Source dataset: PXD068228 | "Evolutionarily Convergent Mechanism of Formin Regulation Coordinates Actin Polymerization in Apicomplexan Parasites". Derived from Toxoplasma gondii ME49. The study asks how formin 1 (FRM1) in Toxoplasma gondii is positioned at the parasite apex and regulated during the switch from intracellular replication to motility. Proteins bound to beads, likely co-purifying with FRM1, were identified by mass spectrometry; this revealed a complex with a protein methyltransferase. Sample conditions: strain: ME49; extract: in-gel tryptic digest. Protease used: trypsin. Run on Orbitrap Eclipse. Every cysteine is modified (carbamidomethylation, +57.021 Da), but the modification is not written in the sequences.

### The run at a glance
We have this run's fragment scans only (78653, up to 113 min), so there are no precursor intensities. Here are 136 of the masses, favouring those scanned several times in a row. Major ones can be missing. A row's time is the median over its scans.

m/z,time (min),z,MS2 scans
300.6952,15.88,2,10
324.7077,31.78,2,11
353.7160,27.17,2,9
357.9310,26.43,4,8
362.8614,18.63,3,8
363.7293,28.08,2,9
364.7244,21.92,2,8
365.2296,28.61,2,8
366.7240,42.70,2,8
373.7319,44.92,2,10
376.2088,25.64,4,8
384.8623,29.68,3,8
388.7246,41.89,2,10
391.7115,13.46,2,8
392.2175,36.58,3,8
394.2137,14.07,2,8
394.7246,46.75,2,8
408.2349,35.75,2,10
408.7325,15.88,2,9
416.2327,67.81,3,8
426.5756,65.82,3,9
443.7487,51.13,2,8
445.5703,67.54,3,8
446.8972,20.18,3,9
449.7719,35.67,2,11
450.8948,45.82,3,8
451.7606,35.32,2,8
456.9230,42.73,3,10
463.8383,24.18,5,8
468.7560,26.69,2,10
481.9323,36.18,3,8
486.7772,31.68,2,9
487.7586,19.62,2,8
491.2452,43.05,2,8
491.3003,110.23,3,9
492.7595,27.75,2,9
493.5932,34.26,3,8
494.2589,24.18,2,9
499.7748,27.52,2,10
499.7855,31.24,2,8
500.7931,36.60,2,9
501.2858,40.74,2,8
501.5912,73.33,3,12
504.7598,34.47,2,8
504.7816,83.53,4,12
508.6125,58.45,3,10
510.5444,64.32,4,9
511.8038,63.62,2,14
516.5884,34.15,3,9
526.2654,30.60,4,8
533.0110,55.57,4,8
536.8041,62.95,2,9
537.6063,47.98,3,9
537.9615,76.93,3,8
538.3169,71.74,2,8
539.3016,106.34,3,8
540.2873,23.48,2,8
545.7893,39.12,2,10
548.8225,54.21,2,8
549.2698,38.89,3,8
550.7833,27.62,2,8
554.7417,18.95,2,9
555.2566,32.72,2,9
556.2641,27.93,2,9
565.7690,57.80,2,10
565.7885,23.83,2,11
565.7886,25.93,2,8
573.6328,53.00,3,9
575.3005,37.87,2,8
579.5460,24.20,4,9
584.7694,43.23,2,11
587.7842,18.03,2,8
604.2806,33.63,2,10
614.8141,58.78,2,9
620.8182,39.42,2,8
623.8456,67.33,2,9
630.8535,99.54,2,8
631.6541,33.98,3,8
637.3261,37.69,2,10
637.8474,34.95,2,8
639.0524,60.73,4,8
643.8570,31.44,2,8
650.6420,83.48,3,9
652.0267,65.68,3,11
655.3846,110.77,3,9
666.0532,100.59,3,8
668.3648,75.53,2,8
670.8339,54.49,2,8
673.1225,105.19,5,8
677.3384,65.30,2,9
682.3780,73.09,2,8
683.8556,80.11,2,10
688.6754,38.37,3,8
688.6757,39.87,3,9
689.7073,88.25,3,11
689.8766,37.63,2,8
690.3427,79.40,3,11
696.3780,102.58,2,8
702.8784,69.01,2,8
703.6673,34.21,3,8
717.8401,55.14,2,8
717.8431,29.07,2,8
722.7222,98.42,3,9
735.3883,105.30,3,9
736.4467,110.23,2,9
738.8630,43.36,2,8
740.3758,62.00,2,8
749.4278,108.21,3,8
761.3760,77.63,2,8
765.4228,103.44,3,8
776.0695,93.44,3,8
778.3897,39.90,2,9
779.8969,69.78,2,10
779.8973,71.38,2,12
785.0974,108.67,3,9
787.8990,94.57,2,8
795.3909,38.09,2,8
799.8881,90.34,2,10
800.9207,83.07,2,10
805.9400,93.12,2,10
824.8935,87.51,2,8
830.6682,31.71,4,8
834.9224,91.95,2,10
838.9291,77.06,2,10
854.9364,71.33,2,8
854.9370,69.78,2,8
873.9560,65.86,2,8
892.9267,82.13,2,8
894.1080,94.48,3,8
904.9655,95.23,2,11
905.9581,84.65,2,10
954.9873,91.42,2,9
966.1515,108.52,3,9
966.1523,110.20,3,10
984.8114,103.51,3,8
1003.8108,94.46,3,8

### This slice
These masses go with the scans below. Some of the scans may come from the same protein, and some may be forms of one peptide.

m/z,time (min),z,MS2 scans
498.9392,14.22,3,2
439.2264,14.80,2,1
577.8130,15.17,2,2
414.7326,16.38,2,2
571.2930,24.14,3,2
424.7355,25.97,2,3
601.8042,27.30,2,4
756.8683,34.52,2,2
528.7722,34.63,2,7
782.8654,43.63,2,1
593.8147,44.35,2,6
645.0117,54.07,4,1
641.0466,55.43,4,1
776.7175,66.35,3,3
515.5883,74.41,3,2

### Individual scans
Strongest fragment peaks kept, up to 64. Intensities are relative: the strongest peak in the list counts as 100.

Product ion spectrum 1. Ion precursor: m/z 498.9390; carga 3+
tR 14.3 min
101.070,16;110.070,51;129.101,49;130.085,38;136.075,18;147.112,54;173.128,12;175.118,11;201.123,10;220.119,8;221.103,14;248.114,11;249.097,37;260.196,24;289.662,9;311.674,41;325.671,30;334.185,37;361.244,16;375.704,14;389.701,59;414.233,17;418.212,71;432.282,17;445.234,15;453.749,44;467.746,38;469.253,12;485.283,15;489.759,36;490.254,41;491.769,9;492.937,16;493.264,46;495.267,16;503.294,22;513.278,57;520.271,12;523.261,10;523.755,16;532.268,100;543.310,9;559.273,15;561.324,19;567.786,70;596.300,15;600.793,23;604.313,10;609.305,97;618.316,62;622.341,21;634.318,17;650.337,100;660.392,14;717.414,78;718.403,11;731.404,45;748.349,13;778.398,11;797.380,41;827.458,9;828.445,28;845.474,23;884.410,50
Fragment assignments:
y1: 147.112
y2: 260.196
y3: 361.244
y4: 432.282
y5: 561.324
y6: 660.392
y7: 717.414
y8: 845.474
y9^2: 491.769
b5: 513.278
b6: 650.337
b6^2: 325.671
b7: 778.398
b7^2: 389.701
b8^2: 418.212
b9^2: 467.746
b10^2: 532.268
b11^2: 567.786
b12^2: 618.316
y1-18: 129.101
y1-17: 130.085
y5-18: 543.310
y8-18: 827.458
y8-17: 828.445
y8-18^2: 414.233
b5-18: 495.267
b10-18^2: 523.261
b10-17^2: 523.755
b11-17^2: 559.273
b12-18^2: 609.305
a5: 485.283
a6: 622.341
precursor-18^3: 492.937
precursor-17^3: 493.264
imm Q: 101.070
imm H: 110.070
Peptide candidates:
#1 RPTGTHQGVEATLK (secure, 99%)

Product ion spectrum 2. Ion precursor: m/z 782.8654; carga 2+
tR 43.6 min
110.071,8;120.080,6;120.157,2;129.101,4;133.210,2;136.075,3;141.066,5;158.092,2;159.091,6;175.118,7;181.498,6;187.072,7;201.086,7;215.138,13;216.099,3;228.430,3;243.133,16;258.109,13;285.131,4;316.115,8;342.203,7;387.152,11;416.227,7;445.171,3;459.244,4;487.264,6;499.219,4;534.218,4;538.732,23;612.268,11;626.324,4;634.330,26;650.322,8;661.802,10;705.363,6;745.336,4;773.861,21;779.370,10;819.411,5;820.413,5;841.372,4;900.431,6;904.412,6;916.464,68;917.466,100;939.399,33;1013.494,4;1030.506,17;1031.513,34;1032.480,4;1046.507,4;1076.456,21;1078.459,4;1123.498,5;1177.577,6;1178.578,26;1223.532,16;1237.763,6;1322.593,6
Fragment assignments:
y1: 175.118
y4: 416.227
y5: 487.264
y6: 650.322
y7: 779.370
y8: 939.399
y9: 1076.456
y9^2: 538.732
y10: 1223.532
y10^2: 612.268
y11: 1322.593
y11^2: 661.802
b2: 243.133
b3: 342.203
b5: 626.324
b8: 1078.459
y1-17: 158.092
a2: 215.138
precursor-18^2: 773.861
imm H: 110.071
imm F: 120.080
imm Y: 136.075
Peptide candidates:
#1 EIVFHCEYAPSGR (secure, 99%)

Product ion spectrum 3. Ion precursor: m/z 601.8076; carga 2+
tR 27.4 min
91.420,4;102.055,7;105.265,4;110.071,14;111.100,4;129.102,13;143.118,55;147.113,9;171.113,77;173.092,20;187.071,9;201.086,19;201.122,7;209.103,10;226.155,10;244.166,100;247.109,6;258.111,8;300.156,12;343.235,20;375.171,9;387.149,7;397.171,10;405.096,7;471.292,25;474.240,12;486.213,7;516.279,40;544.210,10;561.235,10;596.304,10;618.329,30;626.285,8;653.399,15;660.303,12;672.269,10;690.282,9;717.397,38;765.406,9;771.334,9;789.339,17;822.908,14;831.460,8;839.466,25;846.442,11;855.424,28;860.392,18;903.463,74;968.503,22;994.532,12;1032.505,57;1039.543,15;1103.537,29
Fragment assignments:
y1: 147.113
y2: 244.166
y3: 343.235
y5: 471.292
y6: 618.329
y7: 717.397
y8: 846.442
y9: 903.463
y10: 1032.505
y11: 1103.537
b2: 171.113
b3: 300.156
b8: 789.339
b9: 860.392
y1-18: 129.102
y2-18: 226.155
y7-64: 653.399
y9-64: 839.466
y10-64: 968.503
y11-64: 1039.543
b8-18: 771.334
a2: 143.118
AE-28 internal: 173.092
EG internal: 187.071
AE internal: 201.086
VM[+15.9949] internal: 247.109
AEG internal: 258.111
VM[+15.9949]GA internal: 375.171
AEGE internal: 387.149
imm E: 102.055
Peptide candidates:
#1 VAEGEVM[+15.9949]GAVPK (secure, 99%)

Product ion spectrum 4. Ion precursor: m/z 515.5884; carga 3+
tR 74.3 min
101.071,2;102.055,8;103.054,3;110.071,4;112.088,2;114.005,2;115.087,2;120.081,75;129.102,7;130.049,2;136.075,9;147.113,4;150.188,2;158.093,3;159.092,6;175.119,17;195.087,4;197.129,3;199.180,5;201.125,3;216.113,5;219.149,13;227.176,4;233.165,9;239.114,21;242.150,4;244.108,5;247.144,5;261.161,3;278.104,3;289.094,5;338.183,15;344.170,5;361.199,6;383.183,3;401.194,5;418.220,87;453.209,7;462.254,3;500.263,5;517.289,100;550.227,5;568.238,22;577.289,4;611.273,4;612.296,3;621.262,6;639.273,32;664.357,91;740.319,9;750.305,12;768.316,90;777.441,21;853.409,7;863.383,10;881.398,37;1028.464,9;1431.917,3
Fragment assignments:
y1: 175.119
y2: 361.199
y3: 418.220
y4: 517.289
y5: 664.357
y6: 777.441
b2: 239.114
b3: 338.183
b4: 453.209
b5: 568.238
b6: 639.273
b7: 768.316
b8: 881.398
b9: 1028.464
y1-17: 158.093
y2-17: 344.170
y3-17: 401.194
y4-17: 500.263
b5-18: 550.227
b6-18: 621.262
b7-18: 750.305
b8-18: 863.383
a7: 740.319
a8: 853.409
GW-28 internal: 216.113
FV-28 internal: 219.149
LF-28 internal: 233.165
GW internal: 244.108
FV internal: 247.144
LF internal: 261.161
imm E: 102.055
imm H: 110.071
imm R-17: 112.088
imm F: 120.081
imm W: 159.092
Peptide candidates:
#1 THVDDAELFVGWR (secure, 99%)

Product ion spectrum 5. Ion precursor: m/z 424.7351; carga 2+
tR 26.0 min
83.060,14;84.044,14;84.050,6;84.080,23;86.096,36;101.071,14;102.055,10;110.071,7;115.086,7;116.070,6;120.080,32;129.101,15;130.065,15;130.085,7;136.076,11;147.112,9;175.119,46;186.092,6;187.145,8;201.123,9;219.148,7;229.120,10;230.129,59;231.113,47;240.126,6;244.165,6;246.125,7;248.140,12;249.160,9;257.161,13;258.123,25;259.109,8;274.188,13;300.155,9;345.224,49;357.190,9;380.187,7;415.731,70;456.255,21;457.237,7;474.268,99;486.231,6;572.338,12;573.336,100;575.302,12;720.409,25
Fragment assignments:
y1: 175.119
y2: 274.188
y3: 345.224
y4: 474.268
y5: 573.336
y6: 720.409
y2-17: 257.161
y4-18: 456.255
y4-17: 457.237
b2-18: 258.123
b2-17: 259.109
b3-18: 357.190
b4-18: 486.231
a1: 101.071
a2: 248.140
precursor-18^2: 415.731
VE-28 internal: 201.123
VE internal: 229.120
VEA internal: 300.155
imm E-18: 84.044
imm E: 102.055
imm F: 120.080
Peptide candidates:
#1 QFVEAVR (secure, 99%)

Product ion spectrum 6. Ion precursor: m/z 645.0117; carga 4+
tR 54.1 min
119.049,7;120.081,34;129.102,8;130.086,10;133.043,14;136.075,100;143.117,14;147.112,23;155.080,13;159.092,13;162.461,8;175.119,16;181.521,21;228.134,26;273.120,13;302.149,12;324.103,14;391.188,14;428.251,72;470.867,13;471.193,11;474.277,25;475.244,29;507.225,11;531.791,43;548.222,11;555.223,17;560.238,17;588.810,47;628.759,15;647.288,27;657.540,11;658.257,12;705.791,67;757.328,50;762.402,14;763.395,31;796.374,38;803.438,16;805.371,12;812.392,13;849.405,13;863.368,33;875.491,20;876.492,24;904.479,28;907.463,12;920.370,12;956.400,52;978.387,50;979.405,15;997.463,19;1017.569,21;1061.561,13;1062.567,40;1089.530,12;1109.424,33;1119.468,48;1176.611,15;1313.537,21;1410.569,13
Fragment assignments:
y1: 175.119
y3: 475.244
y5: 647.288
y7: 863.368
y8: 978.387
y9: 1109.424
y9^2: 555.223
y10^2: 628.759
y11: 1313.537
y12: 1410.569
y12^2: 705.791
y12^3: 470.867
b6: 658.257
b7: 757.328
PGF internal: 302.149
PGFMD internal: 548.222
imm F: 120.081
imm C(cam): 133.043
imm Y: 136.075
Peptide candidates:
#1 FDHNSGVYSCPGFMDSEGDYHR (secure, 99%)
Looks chimeric with: INWLCKPVMK (2+, m/z 644.85): y1 147.112, b2 228.134, y4 474.277, y6 762.402, y7 875.491, y8 1061.561

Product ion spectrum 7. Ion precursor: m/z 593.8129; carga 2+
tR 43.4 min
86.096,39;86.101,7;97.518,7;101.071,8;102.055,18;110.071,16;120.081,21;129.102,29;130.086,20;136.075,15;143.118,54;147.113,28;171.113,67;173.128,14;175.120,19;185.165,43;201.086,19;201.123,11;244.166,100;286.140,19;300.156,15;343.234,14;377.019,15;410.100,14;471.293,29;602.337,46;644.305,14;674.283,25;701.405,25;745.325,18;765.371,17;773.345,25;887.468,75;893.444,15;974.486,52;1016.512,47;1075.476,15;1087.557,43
Compared with scan 3, the neutral mass is about 15.99 Da lighter. The peaks in common include scan 3's b2, b3, y1, y2, y3 and y5. Moved by the same mass: that scan's b8 to 773.345, y6 to 602.337, y7 to 701.405, y9 to 887.468, y10 to 1016.512.
Fragment assignments:
y1: 147.113
y2: 244.166
y3: 343.234
y5: 471.293
y6: 602.337
y7: 701.405
y9: 887.468
y10: 1016.512
y11: 1087.557
b2: 171.113
b3: 300.156
b8: 773.345
y1-18: 129.102
y1-17: 130.086
a2: 143.118
AE internal: 201.086
GEV internal: 286.140
imm E: 102.055
Peptide candidates:
#1 VAEGEVMGAVPK (secure, 99%)

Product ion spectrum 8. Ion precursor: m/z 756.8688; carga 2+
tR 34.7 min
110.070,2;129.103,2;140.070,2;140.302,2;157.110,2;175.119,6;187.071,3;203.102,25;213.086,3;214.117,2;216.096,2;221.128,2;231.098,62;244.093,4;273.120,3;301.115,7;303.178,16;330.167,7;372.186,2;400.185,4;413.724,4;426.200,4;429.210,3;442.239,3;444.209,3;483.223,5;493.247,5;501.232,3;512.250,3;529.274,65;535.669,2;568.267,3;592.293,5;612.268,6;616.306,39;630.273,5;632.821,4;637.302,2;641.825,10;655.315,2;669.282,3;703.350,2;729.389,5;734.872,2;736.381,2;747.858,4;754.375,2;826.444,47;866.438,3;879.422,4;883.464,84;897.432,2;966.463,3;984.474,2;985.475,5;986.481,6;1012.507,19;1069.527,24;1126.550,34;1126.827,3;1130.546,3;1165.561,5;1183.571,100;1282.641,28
Fragment assignments:
y1: 175.119
y2: 303.178
y4: 529.274
y5: 616.306
y6: 729.389
y7: 826.444
y7^2: 413.724
y8: 883.464
y8^2: 442.239
y9: 1012.507
y10: 1069.527
y11: 1126.550
y12: 1183.571
y12^2: 592.293
y13: 1282.641
y13^2: 641.825
b2: 231.098
b3: 330.167
b5: 444.209
b6: 501.232
b7: 630.273
b10: 897.432
b11: 984.474
y1-18: 157.110
y4-17: 512.250
y8-17: 866.438
y12-18: 1165.561
y13-18^2: 632.821
b2-18: 213.086
b5-18: 426.200
b6-18: 483.223
b7-18: 612.268
b8-18: 669.282
b10-18: 879.422
b11-18: 966.463
a2: 203.102
precursor-18^2: 747.858
GE internal: 187.071
VGG internal: 214.117
GGE internal: 244.093
GGGE internal: 301.115
Peptide candidates:
#1 TEVGGGEGPLSPEQR (secure, 99%)

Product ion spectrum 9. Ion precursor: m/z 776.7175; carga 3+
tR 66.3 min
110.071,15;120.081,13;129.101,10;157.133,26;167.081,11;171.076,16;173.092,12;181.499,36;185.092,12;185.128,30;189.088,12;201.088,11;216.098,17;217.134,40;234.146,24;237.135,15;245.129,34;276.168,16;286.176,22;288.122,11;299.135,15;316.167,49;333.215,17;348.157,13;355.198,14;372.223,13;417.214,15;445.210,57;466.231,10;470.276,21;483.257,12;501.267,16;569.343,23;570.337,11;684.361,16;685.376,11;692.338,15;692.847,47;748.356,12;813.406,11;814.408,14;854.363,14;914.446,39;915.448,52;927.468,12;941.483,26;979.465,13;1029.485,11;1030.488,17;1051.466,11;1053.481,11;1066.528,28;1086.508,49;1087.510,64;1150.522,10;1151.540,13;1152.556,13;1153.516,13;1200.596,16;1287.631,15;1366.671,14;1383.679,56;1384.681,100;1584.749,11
Fragment assignments:
y2: 234.146
y3: 333.215
y4: 470.276
y5: 569.343
y6: 684.361
y7: 813.406
y8: 914.446
y9: 1029.485
y10: 1086.508
y13: 1383.679
y13^2: 692.338
b2: 185.128
b3: 286.176
b5: 501.267
y1-18: 129.101
y5-18^2: 276.168
y13-17: 1366.671
y14-17^2: 748.356
b4-18: 355.198
b5-18: 483.257
b9-18: 927.468
a2: 157.133
PFA internal: 316.167
FAE internal: 348.157
PFAE internal: 445.210
imm H: 110.071
imm F: 120.081
y10 isotope: 1087.510
Peptide candidates:
#1 LATSQPFAEPSLGDTEDVHVSK (secure, 99%)

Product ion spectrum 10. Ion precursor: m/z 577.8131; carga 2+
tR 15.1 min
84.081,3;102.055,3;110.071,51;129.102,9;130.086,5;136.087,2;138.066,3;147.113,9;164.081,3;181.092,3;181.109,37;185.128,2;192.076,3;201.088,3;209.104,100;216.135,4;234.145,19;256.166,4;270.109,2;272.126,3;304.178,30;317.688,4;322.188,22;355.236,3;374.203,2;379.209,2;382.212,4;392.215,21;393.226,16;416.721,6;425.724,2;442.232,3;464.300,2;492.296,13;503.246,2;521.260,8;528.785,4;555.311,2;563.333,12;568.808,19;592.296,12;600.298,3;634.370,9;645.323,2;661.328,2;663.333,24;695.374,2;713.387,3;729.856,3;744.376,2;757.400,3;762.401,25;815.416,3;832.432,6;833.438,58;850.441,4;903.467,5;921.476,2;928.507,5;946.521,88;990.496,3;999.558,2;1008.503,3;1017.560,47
Fragment assignments:
y1: 147.113
y2: 234.145
y4: 392.215
y5: 521.260
y6: 592.296
y7: 663.333
y8: 762.401
y9: 833.438
y10: 946.521
y11: 1017.560
b2: 209.104
b3: 322.188
b4: 393.226
b5: 492.296
b6: 563.333
b7: 634.370
b7^2: 317.688
b8^2: 382.212
b9: 850.441
b9^2: 425.724
b10: 921.476
b11: 1008.503
y1-18: 129.102
y1-17: 130.086
y2-18: 216.135
y4-18: 374.203
y5-18: 503.246
y7-18: 645.323
y10-18: 928.507
y11-18: 999.558
b3-18: 304.178
b9-18: 832.432
b9-18^2: 416.721
b10-18: 903.467
b11-18: 990.496
a2: 181.109
a5: 464.300
precursor-18^2: 568.808
AI internal: 185.128
AE internal: 201.088
AIA internal: 256.166
AAE internal: 272.126
AIAV internal: 355.236
imm K-17: 84.081
imm E: 102.055
imm H: 110.071
Peptide candidates:
#1 HAIAVAAESASK (secure, 99%)

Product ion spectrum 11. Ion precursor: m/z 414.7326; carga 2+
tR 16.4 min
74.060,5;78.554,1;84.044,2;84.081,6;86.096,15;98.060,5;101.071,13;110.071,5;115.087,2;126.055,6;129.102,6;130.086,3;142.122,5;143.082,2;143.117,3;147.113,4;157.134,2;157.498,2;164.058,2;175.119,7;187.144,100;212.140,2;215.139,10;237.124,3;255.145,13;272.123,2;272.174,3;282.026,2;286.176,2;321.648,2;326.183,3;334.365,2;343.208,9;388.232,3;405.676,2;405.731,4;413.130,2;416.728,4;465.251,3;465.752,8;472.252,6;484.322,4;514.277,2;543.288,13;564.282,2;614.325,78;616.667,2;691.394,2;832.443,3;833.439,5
Fragment assignments:
y1: 175.119
y2: 272.174
y3: 343.208
y4: 472.252
y5: 543.288
y6: 614.325
b2: 215.139
b3: 286.176
y2-17: 255.145
y3-17: 326.183
a1: 74.060
a2: 187.144
precursor-18^2: 405.731
AA-28 internal: 115.087
AA internal: 143.082
AAE internal: 272.123
imm E-18: 84.044
imm L/I: 86.096
Peptide candidates:
#1 TIAAEAPR (secure, 99%)

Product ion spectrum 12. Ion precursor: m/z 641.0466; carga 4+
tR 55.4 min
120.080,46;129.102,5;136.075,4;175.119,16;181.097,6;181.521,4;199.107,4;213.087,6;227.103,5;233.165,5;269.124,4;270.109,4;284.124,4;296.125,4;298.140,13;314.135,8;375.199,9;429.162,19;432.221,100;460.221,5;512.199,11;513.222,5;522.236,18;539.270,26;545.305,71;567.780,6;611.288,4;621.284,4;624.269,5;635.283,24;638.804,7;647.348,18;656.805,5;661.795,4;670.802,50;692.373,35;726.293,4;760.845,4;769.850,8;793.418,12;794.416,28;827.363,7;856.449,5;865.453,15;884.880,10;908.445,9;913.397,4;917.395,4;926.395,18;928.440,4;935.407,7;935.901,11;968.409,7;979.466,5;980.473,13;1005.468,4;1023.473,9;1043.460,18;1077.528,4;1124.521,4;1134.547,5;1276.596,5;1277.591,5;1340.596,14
Fragment assignments:
y1: 175.119
y3: 375.199
y4: 432.221
y5: 545.305
y6: 692.373
y7: 793.418
y8: 908.445
y9: 1023.473
y10: 1124.521
y11^2: 611.288
b8: 928.440
b9: 1043.460
b9^2: 522.236
b11^2: 635.283
b12: 1340.596
b12^2: 670.802
b14^2: 769.850
b15^2: 827.363
b16^2: 884.880
b17^2: 935.407
y9-18: 1005.468
b2-64: 181.097
b9-64: 979.466
b12-64: 1276.596
b12-18^2: 661.795
b14-18^2: 760.845
b17-18^2: 926.395
PT internal: 199.107
DP internal: 213.087
PE internal: 227.103
PTD-18 internal: 296.125
PEA internal: 298.140
PTD internal: 314.135
SDPE internal: 429.162
imm F: 120.080
b17^2 isotope: 935.901
b12-64 isotope: 1277.591
Peptide candidates:
#1 M[+15.9949]PKPFSHSDPEAPTDDTFLGAER (secure, 99%)

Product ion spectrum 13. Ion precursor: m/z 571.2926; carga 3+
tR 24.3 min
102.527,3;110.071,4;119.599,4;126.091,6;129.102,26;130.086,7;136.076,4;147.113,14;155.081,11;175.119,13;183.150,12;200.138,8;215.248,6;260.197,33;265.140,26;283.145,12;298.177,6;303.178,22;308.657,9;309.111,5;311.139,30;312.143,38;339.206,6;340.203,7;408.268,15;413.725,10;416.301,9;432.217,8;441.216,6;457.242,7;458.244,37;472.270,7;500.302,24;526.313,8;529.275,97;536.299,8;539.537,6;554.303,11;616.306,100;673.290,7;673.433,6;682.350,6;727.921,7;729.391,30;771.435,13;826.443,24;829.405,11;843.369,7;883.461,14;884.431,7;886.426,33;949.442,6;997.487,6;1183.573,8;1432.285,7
Relative to scan 8, the neutral mass is about 199.13 Da heavier. Shared peaks include that scan's y1, y2, y4, y5, y6, y7, y7^2 and y8. Shifted by that mass: scan 8's b7 to 829.405 (b9 here).
Fragment assignments:
y1: 175.119
y2: 303.178
y3: 432.217
y4: 529.275
y4^2: 265.140
y5: 616.306
y5^2: 308.657
y6: 729.391
y7: 826.443
y7^2: 413.725
y8: 883.461
b2: 200.138
b9: 829.405
b10: 886.426
b8-18: 682.350
GP internal: 155.081
PLS internal: 298.177
Peptide candidates:
#1 AKTEVGGGEGPLSPEQR (secure, 99%)

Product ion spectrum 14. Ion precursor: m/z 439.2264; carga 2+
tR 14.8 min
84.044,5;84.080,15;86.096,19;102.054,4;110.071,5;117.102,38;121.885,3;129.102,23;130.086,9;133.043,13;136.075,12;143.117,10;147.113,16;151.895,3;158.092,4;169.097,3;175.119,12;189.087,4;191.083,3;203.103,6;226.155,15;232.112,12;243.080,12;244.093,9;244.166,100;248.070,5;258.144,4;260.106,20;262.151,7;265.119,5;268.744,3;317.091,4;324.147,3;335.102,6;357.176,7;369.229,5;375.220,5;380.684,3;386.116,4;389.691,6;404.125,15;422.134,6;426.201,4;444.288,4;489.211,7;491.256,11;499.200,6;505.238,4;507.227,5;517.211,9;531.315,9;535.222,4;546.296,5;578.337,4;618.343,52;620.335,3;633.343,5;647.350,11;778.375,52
Fragment assignments:
y1: 147.113
y2: 244.166
y4: 444.288
y5: 531.315
y6: 618.343
y7: 778.375
y7^2: 389.691
b2: 260.106
y1-18: 129.102
y1-17: 130.086
y2-18: 226.155
y7-18^2: 380.684
a2: 232.112
CS internal: 248.070
CSS-18 internal: 317.091
CSS internal: 335.102
CSSS internal: 422.134
imm K-17: 84.080
imm L/I: 86.096
imm C(cam): 133.043
Peptide candidates:
#1 VCSSSIPK (secure, 99%)

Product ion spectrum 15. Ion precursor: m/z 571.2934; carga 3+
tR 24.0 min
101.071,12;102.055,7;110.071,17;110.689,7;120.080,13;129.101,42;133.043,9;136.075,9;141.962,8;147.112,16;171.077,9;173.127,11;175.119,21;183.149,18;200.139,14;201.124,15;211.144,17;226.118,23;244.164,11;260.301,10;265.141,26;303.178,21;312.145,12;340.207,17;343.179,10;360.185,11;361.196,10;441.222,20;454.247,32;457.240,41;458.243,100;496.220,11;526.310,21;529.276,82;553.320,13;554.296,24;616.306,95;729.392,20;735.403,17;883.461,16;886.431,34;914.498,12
The same precursor as scan 13 and at about the same time. Recurring here: scan 13's b10, y1, y2, y4, y4^2, y5, y6 and y8.
Fragment assignments:
y1: 175.119
y2: 303.178
y4: 529.276
y4^2: 265.141
y5: 616.306
y6: 729.392
y8: 883.461
b2: 200.139
b10: 886.431
imm Q: 101.071
imm E: 102.055
Peptide candidates:
#1 AKTEVGGGEGPLSPEQR (secure, 99%)

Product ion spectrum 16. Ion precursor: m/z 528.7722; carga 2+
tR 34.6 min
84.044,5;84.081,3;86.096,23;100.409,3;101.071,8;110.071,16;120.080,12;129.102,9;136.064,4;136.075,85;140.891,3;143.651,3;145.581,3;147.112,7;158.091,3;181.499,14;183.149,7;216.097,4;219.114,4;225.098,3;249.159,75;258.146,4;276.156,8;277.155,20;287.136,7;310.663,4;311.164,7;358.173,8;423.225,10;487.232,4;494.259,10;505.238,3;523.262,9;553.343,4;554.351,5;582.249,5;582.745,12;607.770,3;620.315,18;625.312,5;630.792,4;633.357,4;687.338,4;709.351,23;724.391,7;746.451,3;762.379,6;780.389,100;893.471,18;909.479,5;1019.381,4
Fragment assignments:
y1: 147.112
y2: 276.156
y3: 423.225
y4: 494.259
y6: 709.351
y7: 780.389
y8: 893.471
b2: 277.155
y1-18: 129.102
y2-18: 258.146
y7-18: 762.379
a2: 249.159
SQ internal: 216.097
AF internal: 219.114
ASQ internal: 287.136
ASQA internal: 358.173
imm E-18: 84.044
imm K-17: 84.081
imm L/I: 86.096
imm Q: 101.071
imm F: 120.080
imm Y: 136.075
Peptide candidates:
#1 YLASQAFEK (secure, 99%)

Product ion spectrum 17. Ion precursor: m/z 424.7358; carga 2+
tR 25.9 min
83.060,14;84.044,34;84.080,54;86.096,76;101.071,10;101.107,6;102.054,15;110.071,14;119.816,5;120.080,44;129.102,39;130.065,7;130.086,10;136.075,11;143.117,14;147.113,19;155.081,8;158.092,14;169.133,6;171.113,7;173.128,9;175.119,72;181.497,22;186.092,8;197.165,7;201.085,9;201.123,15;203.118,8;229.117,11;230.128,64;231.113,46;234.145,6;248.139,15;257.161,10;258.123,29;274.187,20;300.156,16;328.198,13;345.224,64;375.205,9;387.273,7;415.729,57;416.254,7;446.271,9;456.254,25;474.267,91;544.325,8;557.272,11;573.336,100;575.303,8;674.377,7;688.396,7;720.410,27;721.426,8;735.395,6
Same precursor as scan 5 and at about the same time. Recurring here: scan 5's y1, y2, y3, y4, y5 and y6.
Fragment assignments:
y1: 175.119
y2: 274.187
y3: 345.224
y4: 474.267
y5: 573.336
y6: 720.410
b3: 375.205
y1-17: 158.092
y2-17: 257.161
y3-17: 328.198
y4-18: 456.254
b2-18: 258.123
b5-18: 557.272
a1: 101.071
a2: 248.139
precursor-18^2: 415.729
AV-28 internal: 143.117
AV internal: 171.113
EA internal: 201.085
VE-28 internal: 201.123
VE internal: 229.117
VEA internal: 300.156
imm E-18: 84.044
imm E: 102.054
imm F: 120.080
Peptide candidates:
#1 QFVEAVR (secure, 99%)

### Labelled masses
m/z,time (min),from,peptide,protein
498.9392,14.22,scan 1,RPTGTHQGVEATLK,Poly(ADP-ribose) polymerase and DNA-Ligase Zn-finger region domain-containing protein (A0A125YUF2)
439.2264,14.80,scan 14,VCSSSIPK,Poly(ADP-ribose) polymerase and DNA-Ligase Zn-finger region domain-containing protein (A0A125YUF2)
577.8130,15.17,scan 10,HAIAVAAESASK,Poly(ADP-ribose) polymerase and DNA-Ligase Zn-finger region domain-containing protein (A0A125YUF2)
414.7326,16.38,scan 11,TIAAEAPR,Poly(ADP-ribose) polymerase and DNA-Ligase Zn-finger region domain-containing protein (A0A125YUF2)
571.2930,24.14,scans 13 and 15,AKTEVGGGEGPLSPEQR,Poly(ADP-ribose) polymerase and DNA-Ligase Zn-finger region domain-containing protein (A0A125YUF2)
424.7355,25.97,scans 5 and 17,QFVEAVR,Poly(ADP-ribose) polymerase and DNA-Ligase Zn-finger region domain-containing protein (A0A125YUF2)
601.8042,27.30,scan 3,VAEGEVM[+15.9949]GAVPK,Poly(ADP-ribose) polymerase and DNA-Ligase Zn-finger region domain-containing protein (A0A125YUF2)
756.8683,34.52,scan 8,TEVGGGEGPLSPEQR,Poly(ADP-ribose) polymerase and DNA-Ligase Zn-finger region domain-containing protein (A0A125YUF2)
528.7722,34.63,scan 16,YLASQAFEK,Poly(ADP-ribose) polymerase and DNA-Ligase Zn-finger region domain-containing protein (A0A125YUF2)
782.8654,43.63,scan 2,EIVFHCEYAPSGR,Poly(ADP-ribose) polymerase and DNA-Ligase Zn-finger region domain-containing protein (A0A125YUF2)
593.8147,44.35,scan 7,VAEGEVMGAVPK,Poly(ADP-ribose) polymerase and DNA-Ligase Zn-finger region domain-containing protein (A0A125YUF2)
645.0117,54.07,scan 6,FDHNSGVYSCPGFMDSEGDYHR,Poly(ADP-ribose) polymerase and DNA-Ligase Zn-finger region domain-containing protein (A0A125YUF2)
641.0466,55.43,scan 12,M[+15.9949]PKPFSHSDPEAPTDDTFLGAER,Poly(ADP-ribose) polymerase and DNA-Ligase Zn-finger region domain-containing protein (A0A125YUF2)
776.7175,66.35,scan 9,LATSQPFAEPSLGDTEDVHVSK,Poly(ADP-ribose) polymerase and DNA-Ligase Zn-finger region domain-containing protein (A0A125YUF2)
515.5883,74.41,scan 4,THVDDAELFVGWR,Poly(ADP-ribose) polymerase and DNA-Ligase Zn-finger region domain-containing protein (A0A125YUF2)

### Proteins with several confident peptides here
- Scans 1, 2, 3, 4, 5, 6, 7, 8, 9, 10, 11, 12, 13, 14, 15, 16 and 17: 14 peptides of Poly(ADP-ribose) polymerase and DNA-Ligase Zn-finger region domain-containing protein (TGME49_293510, A0A125YUF2). These scans cover residues 39-51, 56-63, 68-89, 92-99, 118-130, 142-148, 152-174, 181-189, 232-245, 277-305, 333-344 and 355-376 of its 392 residues.